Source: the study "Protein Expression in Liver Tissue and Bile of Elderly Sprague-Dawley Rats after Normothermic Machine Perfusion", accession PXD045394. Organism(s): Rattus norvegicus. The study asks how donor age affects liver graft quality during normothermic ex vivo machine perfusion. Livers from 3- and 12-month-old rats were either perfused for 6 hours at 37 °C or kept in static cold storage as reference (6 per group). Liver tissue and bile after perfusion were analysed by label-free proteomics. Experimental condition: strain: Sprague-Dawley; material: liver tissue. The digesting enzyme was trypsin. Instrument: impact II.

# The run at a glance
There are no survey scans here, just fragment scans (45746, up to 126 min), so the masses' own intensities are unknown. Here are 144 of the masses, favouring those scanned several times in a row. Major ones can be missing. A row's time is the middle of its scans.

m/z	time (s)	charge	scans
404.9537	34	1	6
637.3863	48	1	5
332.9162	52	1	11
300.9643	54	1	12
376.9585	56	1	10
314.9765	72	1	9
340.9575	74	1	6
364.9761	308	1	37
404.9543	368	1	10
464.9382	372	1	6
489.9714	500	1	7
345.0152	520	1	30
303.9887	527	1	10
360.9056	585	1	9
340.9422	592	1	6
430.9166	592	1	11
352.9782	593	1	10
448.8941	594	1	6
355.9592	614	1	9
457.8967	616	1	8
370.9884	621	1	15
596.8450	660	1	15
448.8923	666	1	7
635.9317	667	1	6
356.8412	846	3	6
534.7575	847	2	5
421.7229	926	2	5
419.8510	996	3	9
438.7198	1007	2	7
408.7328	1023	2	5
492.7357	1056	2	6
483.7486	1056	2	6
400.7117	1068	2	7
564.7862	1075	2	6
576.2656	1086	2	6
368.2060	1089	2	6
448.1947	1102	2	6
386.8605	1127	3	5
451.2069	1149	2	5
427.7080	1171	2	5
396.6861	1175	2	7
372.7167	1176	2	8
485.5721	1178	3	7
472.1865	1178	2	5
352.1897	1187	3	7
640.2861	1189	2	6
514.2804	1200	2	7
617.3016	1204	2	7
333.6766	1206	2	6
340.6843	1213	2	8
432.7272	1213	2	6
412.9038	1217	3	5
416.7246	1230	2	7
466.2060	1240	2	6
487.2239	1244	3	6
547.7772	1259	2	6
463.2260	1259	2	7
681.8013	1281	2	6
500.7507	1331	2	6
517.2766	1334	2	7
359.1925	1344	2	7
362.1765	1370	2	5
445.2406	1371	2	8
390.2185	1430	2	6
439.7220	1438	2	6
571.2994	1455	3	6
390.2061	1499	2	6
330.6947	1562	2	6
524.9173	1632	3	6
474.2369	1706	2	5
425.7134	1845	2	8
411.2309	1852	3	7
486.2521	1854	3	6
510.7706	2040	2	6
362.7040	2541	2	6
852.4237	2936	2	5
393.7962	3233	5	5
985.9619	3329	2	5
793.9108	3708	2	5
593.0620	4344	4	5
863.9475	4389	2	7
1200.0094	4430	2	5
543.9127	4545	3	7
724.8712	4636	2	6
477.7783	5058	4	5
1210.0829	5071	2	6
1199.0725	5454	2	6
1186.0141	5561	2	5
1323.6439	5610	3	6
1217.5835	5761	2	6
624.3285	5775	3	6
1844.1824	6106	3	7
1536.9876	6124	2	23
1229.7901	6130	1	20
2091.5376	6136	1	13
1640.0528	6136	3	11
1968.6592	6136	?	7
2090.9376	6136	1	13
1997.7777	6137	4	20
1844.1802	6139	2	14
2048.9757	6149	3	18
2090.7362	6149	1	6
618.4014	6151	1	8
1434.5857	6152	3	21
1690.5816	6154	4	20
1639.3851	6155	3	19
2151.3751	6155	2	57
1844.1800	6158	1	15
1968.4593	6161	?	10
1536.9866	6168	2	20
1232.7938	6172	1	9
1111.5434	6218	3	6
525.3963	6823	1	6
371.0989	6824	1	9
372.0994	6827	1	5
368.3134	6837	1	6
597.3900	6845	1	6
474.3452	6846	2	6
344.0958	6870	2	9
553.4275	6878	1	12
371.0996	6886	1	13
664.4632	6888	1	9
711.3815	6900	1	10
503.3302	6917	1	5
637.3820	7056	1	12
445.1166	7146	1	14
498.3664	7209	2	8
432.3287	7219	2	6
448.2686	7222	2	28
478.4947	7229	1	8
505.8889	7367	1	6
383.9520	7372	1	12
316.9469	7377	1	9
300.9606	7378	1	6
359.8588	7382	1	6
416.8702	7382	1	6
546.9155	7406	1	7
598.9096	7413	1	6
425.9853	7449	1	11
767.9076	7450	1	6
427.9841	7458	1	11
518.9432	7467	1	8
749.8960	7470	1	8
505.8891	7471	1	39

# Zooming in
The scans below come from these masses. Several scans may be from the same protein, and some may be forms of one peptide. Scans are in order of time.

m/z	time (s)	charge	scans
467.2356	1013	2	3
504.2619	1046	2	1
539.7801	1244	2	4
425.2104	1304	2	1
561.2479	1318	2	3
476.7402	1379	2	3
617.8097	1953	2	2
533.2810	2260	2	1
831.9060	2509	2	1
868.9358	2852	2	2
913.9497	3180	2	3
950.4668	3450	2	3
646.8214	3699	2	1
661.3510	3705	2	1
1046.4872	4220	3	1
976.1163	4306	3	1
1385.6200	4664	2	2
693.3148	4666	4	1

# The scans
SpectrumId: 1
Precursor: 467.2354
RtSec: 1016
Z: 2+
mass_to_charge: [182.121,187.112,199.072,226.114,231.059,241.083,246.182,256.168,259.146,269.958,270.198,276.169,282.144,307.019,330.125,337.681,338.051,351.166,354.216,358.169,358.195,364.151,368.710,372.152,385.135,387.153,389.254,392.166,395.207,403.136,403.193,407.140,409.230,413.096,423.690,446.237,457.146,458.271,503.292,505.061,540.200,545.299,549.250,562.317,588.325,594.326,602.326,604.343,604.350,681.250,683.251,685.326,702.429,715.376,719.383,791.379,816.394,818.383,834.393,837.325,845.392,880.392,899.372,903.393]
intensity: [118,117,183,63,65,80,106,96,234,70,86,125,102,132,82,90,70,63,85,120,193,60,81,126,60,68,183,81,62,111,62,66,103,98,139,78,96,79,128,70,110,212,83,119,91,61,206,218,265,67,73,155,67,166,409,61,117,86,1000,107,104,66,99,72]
Ranked matches:
1) VDDTNITR (confidence 99%)
Ion assignments:
276.169: y2+
389.254: y3+
503.292: y4+
604.343: y5+
719.383: y6+
834.393: y7+
330.125: b3+
816.394: y7-H2O+

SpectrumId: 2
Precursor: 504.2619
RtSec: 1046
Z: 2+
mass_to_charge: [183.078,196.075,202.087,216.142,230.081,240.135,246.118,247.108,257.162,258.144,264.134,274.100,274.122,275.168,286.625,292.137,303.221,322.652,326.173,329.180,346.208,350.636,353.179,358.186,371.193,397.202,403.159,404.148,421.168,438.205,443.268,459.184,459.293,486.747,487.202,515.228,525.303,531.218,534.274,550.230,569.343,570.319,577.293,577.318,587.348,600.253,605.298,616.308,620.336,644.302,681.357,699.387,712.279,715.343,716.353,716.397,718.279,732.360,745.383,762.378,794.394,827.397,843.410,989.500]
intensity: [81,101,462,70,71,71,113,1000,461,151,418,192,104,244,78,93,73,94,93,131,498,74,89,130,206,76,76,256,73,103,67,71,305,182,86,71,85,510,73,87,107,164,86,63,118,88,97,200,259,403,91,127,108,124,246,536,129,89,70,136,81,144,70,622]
Ranked matches:
1) QYEQLAQK (confidence 99%)
Ion assignments:
275.168: y2+
346.208: y3+
459.293: y4+
587.348: y5+
716.397: y6+
421.168: b3+
257.162: y2-H2O+
258.144: y2-NH3+
329.180: y3-NH3+
570.319: y5-NH3+
274.122: b2-H2O+
403.159: b3-H2O+
404.148: b3-NH3+
531.218: b4-H2O+
644.302: b5-H2O+
715.343: b6-H2O+
843.410: b7-H2O+
264.134: a2+
353.179: int EQL-H2O
371.193: int EQL

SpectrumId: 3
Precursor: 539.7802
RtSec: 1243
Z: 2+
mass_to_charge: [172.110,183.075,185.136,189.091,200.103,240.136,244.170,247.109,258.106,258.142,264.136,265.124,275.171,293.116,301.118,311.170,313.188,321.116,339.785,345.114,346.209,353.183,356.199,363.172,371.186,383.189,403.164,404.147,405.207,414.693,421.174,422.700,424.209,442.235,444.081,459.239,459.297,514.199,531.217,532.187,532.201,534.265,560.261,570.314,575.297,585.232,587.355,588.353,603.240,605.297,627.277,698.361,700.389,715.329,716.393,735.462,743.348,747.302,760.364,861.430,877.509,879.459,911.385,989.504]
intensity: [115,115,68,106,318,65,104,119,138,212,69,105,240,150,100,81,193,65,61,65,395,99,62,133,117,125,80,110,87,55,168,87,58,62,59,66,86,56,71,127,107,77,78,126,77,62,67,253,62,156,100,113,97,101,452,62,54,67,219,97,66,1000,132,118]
Relative to scan 2, this peptide measures about 71.04 Da heavier. Recurring here: scan 2's y2+, y3+, y4+, y5+ and y6+.
Ranked matches:
1) AQYEQLAQK (confidence 99%)
Ion assignments:
275.171: y2+
346.209: y3+
459.297: y4+
587.355: y5+
716.393: y6+
879.459: y7+
200.103: b2+
363.172: b3+
258.142: y2-NH3+
989.504: y8-H2O+
183.075: b2-NH3+
603.240: b5-NH3+
172.110: a2+
258.106: int EQ
293.116: int YE
313.188: int QLA
403.164: int QYE-H2O
421.174: int QYE

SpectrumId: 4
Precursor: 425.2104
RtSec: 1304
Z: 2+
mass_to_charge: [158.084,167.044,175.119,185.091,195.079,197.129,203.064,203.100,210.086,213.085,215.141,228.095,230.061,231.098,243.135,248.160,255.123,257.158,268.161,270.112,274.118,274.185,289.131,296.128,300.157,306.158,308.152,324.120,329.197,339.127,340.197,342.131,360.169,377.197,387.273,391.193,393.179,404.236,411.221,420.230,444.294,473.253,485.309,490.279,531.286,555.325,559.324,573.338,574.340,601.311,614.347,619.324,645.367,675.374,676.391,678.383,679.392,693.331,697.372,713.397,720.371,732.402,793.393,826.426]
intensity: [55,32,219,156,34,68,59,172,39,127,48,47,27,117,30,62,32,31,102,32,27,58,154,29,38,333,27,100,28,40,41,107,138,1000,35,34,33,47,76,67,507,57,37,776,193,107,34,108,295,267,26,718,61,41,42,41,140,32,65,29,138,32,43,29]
Ranked matches:
1) ETELAMR (confidence 99%)
Ion assignments:
175.119: y1+
306.158: y2+
377.197: y3+
490.279: y4+
619.324: y5+
720.371: y6+
231.098: b2+
289.131: y2-NH3+
360.169: y3-NH3+
473.253: y4-NH3+
601.311: y5-H2O+
213.085: b2-H2O+
342.131: b3-H2O+
203.100: a2+
215.141: int EL-CO
243.135: int EL

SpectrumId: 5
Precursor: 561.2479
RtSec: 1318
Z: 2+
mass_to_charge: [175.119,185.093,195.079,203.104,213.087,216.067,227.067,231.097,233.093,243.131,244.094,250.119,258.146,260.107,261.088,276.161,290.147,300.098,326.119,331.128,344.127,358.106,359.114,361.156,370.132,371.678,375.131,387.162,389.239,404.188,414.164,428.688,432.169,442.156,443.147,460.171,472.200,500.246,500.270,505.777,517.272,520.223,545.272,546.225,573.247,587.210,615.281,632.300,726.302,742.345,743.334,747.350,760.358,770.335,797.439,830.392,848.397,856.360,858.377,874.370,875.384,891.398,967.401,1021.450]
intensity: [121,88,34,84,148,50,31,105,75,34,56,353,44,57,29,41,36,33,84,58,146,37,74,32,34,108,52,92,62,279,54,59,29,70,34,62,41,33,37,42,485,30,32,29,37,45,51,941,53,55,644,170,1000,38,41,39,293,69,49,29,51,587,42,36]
Ranked matches:
1) ETMQDLNDR (confidence 99%)
Ion assignments:
175.119: y1+
290.147: y2+
404.188: y3+
517.272: y4+
632.300: y5+
760.358: y6+
891.398: y7+
231.097: b2+
387.162: y3-NH3+
500.246: y4-NH3+
742.345: y6-H2O+
743.334: y6-NH3+
371.678: y6-H2O++
874.370: y7-NH3+
213.087: b2-H2O+
344.127: b3-H2O+
587.210: b5-H2O+
203.104: a2+
244.094: int QD
260.107: int MQ
361.156: int TMQ
375.131: int MQD

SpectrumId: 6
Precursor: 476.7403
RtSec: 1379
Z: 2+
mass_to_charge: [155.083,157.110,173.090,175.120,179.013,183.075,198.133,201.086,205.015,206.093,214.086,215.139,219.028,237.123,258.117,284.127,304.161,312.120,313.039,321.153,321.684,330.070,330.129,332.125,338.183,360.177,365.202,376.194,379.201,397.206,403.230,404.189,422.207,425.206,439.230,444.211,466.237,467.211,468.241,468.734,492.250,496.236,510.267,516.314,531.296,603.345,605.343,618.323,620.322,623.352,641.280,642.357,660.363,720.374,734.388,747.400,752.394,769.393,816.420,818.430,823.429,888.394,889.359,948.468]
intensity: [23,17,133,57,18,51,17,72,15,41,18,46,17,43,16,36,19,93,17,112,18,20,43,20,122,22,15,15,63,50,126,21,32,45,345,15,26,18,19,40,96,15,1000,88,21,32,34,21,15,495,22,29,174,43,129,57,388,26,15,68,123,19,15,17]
Ranked matches:
1) EAEIATYR (confidence 99%)
Ion assignments:
175.120: y1+
338.183: y2+
439.230: y3+
510.267: y4+
623.352: y5+
752.394: y6+
823.429: y7+
201.086: b2+
330.129: b3+
157.110: y1-H2O+
321.153: y2-NH3+
422.207: y3-NH3+
492.250: y4-H2O+
605.343: y5-H2O+
734.388: y6-H2O+
183.075: b2-H2O+
312.120: b3-H2O+
425.206: b4-H2O+
496.236: b5-H2O+
173.090: a2+

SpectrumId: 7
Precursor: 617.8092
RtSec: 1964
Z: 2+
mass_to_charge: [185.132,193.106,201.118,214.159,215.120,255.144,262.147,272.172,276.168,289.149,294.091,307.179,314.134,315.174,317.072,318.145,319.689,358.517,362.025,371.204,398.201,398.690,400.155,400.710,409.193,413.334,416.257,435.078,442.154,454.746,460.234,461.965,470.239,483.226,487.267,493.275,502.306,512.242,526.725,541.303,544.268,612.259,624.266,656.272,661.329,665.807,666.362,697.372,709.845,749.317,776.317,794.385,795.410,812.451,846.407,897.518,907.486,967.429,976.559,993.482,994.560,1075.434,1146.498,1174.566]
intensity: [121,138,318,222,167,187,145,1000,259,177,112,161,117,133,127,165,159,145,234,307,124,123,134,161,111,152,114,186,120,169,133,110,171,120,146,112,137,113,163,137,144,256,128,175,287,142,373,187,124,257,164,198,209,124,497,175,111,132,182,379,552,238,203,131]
Ranked matches:
1) QIFANSVDNAR (confidence 65%)
Ion assignments:
846.407: y8+
993.482: y9+
661.329: b6+
371.204: b3-H2O+
214.159: a2+

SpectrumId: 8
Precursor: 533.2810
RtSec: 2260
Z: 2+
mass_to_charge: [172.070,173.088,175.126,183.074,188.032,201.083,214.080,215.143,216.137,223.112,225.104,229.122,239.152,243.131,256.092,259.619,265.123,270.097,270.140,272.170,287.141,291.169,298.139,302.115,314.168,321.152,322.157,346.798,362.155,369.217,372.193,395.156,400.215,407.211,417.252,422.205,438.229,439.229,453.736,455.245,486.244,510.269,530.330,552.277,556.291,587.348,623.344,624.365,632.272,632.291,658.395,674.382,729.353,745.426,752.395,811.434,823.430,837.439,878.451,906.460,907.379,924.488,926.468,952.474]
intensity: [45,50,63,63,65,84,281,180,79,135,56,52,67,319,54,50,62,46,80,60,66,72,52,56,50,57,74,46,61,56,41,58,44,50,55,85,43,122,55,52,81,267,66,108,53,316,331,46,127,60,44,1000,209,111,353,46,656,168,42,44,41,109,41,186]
Relative to scan 6, this peptide measures about 113.08 Da heavier. Recurring here: that scan's y3+, y4+, y5+, y6+ and y7+. Moved by the same mass: scan 6's b2+ to 314.168 (b3+ here).
Ranked matches:
1) LEAEIATYR (confidence 99%)
Ion assignments:
439.229: y3+
510.269: y4+
623.344: y5+
752.395: y6+
823.430: y7+
952.474: y8+
243.131: b2+
314.168: b3+
556.291: b5+
321.152: y2-NH3+
422.205: y3-NH3+
215.143: a2+

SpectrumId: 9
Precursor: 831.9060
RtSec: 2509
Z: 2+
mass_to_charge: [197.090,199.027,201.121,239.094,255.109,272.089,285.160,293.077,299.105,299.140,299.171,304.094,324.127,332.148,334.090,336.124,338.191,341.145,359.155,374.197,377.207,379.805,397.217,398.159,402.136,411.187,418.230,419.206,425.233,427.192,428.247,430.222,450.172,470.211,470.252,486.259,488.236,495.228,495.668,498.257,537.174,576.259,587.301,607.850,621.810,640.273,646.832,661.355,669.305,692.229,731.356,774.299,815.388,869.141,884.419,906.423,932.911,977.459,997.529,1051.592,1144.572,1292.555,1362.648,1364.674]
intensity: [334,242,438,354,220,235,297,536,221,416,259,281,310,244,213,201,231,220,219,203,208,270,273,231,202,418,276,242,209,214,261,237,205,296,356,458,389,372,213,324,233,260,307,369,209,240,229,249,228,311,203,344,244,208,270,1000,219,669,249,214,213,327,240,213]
Ranked matches:
1) GGSVGSAGLAGMGGVQTEK (confidence 80%)
Ion assignments:
906.423: y9+
977.459: y10+
1362.648: y15+
731.356: y16++
587.301: y5-NH3+
427.192: b6-H2O+

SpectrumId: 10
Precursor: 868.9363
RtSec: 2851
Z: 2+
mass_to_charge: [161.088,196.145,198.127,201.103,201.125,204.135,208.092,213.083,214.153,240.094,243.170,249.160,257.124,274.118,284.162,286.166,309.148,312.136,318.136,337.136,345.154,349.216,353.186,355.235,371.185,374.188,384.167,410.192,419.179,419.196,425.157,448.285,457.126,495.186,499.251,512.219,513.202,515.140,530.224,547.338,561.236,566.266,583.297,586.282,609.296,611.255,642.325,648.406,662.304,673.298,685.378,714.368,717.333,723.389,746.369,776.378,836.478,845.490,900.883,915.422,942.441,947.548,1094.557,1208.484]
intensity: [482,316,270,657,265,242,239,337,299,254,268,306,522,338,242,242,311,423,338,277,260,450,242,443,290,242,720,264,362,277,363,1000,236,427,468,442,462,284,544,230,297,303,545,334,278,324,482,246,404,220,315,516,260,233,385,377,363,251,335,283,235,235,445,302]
Ranked matches:
1) WSQQIEESTTVVTTK (confidence 80%)
Ion assignments:
448.285: y4+
547.338: y5+
836.478: y8+
1094.557: y10+
274.118: b2+
723.389: y13-H2O++
384.167: b3-H2O+
512.219: b4-H2O+
513.202: b4-NH3+
374.188: a3+

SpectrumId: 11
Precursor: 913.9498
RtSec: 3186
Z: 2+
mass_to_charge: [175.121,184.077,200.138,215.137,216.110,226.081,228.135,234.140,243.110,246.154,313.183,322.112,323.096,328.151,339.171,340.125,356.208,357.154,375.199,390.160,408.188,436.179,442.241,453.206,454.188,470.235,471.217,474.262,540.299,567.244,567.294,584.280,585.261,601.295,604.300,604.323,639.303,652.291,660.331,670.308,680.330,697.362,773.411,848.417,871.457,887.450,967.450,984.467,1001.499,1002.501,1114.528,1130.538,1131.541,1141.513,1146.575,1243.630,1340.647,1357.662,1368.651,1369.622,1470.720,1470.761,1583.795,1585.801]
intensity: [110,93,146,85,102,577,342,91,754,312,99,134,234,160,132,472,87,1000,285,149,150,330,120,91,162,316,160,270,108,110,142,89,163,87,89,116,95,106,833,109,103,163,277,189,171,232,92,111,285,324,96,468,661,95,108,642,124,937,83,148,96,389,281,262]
Ranked matches:
1) NQNINLENNLGEVEAR (confidence 99%)
Ion assignments:
175.121: y1+
246.154: y2+
375.199: y3+
474.262: y4+
660.331: y6+
773.411: y7+
887.450: y8+
1001.499: y9+
1130.538: y10+
1243.630: y11+
1357.662: y12+
1470.761: y13+
243.110: b2+
357.154: b3+
470.235: b4+
584.280: b5+
697.362: b6+
984.467: y9-NH3+
1340.647: y12-NH3+
848.417: y15-NH3++
226.081: b2-NH3+
340.125: b3-NH3+
453.206: b4-NH3+
567.244: b5-NH3+
680.330: b6-NH3+
442.241: a4+
200.138: int NI-CO
228.135: int NI
471.217: int NLEN
1002.501: y9+ isotope

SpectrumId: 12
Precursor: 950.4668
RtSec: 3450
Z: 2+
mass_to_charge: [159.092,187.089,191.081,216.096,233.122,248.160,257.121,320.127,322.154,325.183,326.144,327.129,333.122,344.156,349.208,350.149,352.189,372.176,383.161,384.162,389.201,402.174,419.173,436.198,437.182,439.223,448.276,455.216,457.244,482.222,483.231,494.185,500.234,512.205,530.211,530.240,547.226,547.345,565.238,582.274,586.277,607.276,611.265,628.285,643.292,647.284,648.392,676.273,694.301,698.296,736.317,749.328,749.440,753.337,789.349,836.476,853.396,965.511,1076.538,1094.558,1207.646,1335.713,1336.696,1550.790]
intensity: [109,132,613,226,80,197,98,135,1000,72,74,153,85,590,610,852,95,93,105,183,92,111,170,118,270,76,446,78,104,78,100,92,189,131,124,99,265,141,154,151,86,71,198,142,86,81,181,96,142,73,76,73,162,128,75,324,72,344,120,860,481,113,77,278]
Ranked matches:
1) YWSQQIEESTTVVTTK (confidence 99%)
Ion assignments:
248.160: y2+
349.208: y3+
448.276: y4+
547.345: y5+
648.392: y6+
749.440: y7+
836.476: y8+
965.511: y9+
1094.558: y10+
1207.646: y11+
1550.790: y14+
350.149: b2+
437.182: b3+
565.238: b4+
1076.538: y10-H2O+
419.173: b3-H2O+
547.226: b4-H2O+
676.273: b5-NH3+
789.349: b6-NH3+
322.154: a2+
216.096: int SQ
326.144: int SQQ-H2O
344.156: int SQQ
372.176: int IEE
389.201: int STTV
402.174: int WSQ
500.234: int QIEE
159.092: immonium W

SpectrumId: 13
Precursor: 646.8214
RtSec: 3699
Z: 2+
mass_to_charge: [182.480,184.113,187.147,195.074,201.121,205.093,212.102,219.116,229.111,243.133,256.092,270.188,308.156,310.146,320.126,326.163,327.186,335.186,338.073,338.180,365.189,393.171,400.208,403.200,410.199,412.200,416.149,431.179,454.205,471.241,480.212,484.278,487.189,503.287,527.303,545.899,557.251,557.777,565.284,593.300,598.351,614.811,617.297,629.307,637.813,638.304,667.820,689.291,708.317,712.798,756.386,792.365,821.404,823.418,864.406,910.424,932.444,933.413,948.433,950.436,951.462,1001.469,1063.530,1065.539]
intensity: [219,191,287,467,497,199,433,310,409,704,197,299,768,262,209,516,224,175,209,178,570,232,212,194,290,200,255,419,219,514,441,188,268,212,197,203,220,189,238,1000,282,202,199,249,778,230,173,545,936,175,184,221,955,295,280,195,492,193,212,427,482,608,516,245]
Ranked matches:
1) QTLEIDLDSMK (confidence 99%)
Ion assignments:
365.189: y3+
480.212: y4+
593.300: y5+
708.317: y6+
821.404: y7+
950.436: y8+
1063.530: y9+
932.444: y8-H2O+
933.413: y8-NH3+
212.102: b2-H2O+
637.813: precursor-H2O++
638.304: precursor-NH3++
431.179: int DLDS
471.241: int LEID

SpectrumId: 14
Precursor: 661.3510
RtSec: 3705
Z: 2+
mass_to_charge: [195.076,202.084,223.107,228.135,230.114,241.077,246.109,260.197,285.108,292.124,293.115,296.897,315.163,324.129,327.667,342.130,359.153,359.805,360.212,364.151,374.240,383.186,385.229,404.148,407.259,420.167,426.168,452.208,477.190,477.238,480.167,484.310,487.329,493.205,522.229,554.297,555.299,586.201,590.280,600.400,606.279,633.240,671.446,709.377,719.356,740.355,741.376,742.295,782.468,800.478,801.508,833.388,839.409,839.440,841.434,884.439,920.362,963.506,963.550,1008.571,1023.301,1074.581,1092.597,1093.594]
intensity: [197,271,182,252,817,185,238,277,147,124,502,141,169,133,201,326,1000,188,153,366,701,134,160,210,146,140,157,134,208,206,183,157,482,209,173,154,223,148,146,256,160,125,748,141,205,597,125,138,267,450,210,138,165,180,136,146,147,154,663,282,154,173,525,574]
Ranked matches:
1) TQEYEALLNIK (confidence 99%)
Ion assignments:
260.197: y2+
374.240: y3+
487.329: y4+
671.446: y6+
800.478: y7+
963.550: y8+
1092.597: y9+
230.114: b2+
359.153: b3+
782.468: y7-H2O+
1074.581: y9-H2O+
342.130: b3-NH3+
228.135: int LN
293.115: int EY
364.151: int YEA
477.238: int YEAL
1093.594: y9+ isotope

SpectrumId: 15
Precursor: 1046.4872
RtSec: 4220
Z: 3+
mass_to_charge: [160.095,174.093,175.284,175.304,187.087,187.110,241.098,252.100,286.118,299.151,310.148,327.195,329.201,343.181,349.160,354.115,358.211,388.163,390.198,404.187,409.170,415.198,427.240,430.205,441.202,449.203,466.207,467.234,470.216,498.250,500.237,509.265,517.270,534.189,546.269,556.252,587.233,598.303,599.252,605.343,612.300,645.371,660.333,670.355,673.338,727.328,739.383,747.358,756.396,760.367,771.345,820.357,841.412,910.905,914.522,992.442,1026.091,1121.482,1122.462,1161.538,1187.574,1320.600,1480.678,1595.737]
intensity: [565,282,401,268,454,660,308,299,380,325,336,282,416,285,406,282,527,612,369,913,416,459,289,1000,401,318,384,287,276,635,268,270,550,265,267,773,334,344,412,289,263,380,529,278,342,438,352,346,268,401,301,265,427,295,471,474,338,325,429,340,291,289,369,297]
Against scan 5, the neutral mass is about 2015.96 Da heavier. The peaks in common include that scan's y3+, y4+ and y6+.
Ranked matches:
1) SVWGGSVGSAGLAGMGGVQTEKETMQDLNDR (confidence 90%)
Ion assignments:
404.187: y3+
517.270: y4+
760.367: y6+
992.442: y8+
1121.482: y9+
187.110: b2+
430.205: b4+
673.338: b7+
500.237: y4-NH3+
556.252: b6-H2O+

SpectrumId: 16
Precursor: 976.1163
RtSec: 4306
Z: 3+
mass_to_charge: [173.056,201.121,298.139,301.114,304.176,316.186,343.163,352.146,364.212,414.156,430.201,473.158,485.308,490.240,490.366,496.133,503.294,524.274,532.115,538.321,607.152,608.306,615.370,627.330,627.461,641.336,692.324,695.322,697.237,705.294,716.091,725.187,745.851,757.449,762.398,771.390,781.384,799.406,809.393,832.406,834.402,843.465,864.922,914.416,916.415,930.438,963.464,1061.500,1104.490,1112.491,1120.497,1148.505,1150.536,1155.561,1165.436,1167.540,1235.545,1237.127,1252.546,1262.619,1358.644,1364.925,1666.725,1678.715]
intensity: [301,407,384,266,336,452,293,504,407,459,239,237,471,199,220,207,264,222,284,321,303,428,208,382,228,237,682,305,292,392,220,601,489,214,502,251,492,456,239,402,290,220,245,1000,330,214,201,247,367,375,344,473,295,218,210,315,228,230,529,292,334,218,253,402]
Ranked matches:
1) RLLEDGDDFSLNDALDSSNSMQTVQR (confidence 90%)
Ion assignments:
503.294: y4+
762.398: y6+
963.464: y8+
1252.546: y11+
799.406: b7+
914.416: b8+
1061.500: b9+
1148.505: b10+
745.851: b13++
832.406: y7-NH3+
1120.497: y10-NH3+
1235.545: y11-NH3+
781.384: b7-H2O+
1358.644: b12-NH3+
301.114: int NDA
343.163: int LND

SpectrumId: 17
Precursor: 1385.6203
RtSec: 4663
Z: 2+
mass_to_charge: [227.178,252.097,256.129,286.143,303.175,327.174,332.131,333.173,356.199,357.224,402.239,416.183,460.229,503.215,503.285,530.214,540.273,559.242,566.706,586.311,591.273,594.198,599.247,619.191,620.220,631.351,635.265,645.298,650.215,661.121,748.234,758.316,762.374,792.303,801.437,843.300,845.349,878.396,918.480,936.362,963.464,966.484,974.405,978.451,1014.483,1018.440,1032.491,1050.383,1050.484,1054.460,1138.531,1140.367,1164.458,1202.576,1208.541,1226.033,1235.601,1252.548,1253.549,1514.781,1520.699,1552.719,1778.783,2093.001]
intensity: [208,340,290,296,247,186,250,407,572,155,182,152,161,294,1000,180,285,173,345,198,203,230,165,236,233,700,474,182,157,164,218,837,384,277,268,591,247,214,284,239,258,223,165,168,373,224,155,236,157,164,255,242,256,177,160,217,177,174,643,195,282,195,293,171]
Compared with scan 16, this peptide measures about 156.10 Da lighter. Recurring here: scan 16's y4+, y8+ and y11+. Shifted by that mass: scan 16's b8+ to 758.316 (b7+ here).
Ranked matches:
1) LLEDGDDFSLNDALDSSNSMQTVQR (confidence 90%)
Ion assignments:
303.175: y2+
402.239: y3+
503.285: y4+
631.351: y5+
762.374: y6+
963.464: y8+
1050.484: y9+
1252.548: y11+
227.178: b2+
758.316: b7+
286.143: y2-NH3+
1032.491: y9-H2O+
974.405: b9-H2O+

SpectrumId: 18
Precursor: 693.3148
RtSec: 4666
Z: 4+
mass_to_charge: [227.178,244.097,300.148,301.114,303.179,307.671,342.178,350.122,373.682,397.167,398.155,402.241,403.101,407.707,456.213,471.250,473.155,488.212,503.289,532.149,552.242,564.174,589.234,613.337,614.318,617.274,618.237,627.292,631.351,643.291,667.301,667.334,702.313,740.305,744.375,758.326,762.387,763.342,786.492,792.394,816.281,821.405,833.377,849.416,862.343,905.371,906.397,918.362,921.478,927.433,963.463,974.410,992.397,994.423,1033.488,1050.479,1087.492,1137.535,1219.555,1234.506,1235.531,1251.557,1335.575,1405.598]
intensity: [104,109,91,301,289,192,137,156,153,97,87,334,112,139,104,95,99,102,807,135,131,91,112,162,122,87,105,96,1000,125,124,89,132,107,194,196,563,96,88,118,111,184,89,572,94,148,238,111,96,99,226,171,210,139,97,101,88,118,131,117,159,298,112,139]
The same neutral mass as scan 17, at another charge and at about the same time. The peaks in common include scan 17's b7+, y2+, y3+, y4+, y5+, y6+, y8+ and y9+.
Ranked matches:
1) LLEDGDDFSLNDALDSSNSMQTVQR (confidence 99%)
Ion assignments:
303.179: y2+
402.241: y3+
503.289: y4+
631.351: y5+
762.387: y6+
849.416: y7+
963.463: y8+
1050.479: y9+
1137.535: y10+
833.377: y15++
227.178: b2+
471.250: b4+
643.291: b6+
758.326: b7+
905.371: b8+
1219.555: b11+
1405.598: b13+
613.337: y5-H2O+
614.318: y5-NH3+
307.671: y5-NH3++
744.375: y6-H2O+
1033.488: y9-NH3+
1235.531: y11-NH3+
740.305: b7-H2O+
974.410: b9-H2O+
1087.492: b10-H2O+
301.114: int NDA

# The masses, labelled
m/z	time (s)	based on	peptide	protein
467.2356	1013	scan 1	VDDTNITR	Krt18 (or a close relative)
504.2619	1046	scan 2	QYEQLAQK	Krt18 (or a close relative)
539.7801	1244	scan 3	AQYEQLAQK	Krt18 (or a close relative)
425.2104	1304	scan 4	ETELAMR	Krt18 (or a close relative)
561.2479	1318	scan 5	ETMQDLNDR	Krt18 (or a close relative)
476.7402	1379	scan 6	EAEIATYR	Krt18 (or a close relative)
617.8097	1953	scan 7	QIFANSVDNAR (uncertain)	Krt18 (or a close relative), if the peptide is right
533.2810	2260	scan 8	LEAEIATYR	Krt18 (or a close relative)
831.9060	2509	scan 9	GGSVGSAGLAGMGGVQTEK (uncertain)	Krt18 (or a close relative), if the peptide is right
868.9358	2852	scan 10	WSQQIEESTTVVTTK (uncertain)	Krt18 (or a close relative), if the peptide is right
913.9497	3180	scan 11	NQNINLENNLGEVEAR	Krt18 (or a close relative)
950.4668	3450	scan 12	YWSQQIEESTTVVTTK	Krt18 (or a close relative)
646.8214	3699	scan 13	QTLEIDLDSMK	Krt18 (or a close relative)
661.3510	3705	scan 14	TQEYEALLNIK	Krt18 (or a close relative)
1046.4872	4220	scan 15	SVWGGSVGSAGLAGMGGVQTEKETMQDLNDR	Krt18 (or a close relative)
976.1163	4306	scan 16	RLLEDGDDFSLNDALDSSNSMQTVQR	Krt18 (or a close relative)
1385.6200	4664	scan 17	LLEDGDDFSLNDALDSSNSMQTVQR	Krt18 (or a close relative)
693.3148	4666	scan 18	LLEDGDDFSLNDALDSSNSMQTVQR	Krt18 (or a close relative)

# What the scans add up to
- Scans 1, 2, 3, 4, 5, 6, 8, 11, 12, 13, 14, 15, 16, 17 and 18: 14 peptides of Keratin, type I cytoskeletal 18 (Krt18, Q5BJY9). These scans cover residues 52-82, 162-168, 182-189, 247-255, 263-278, 297-323, 353-363 and 366-400 of its 423 residues. Scans 7, 9 and 10 may belong here too.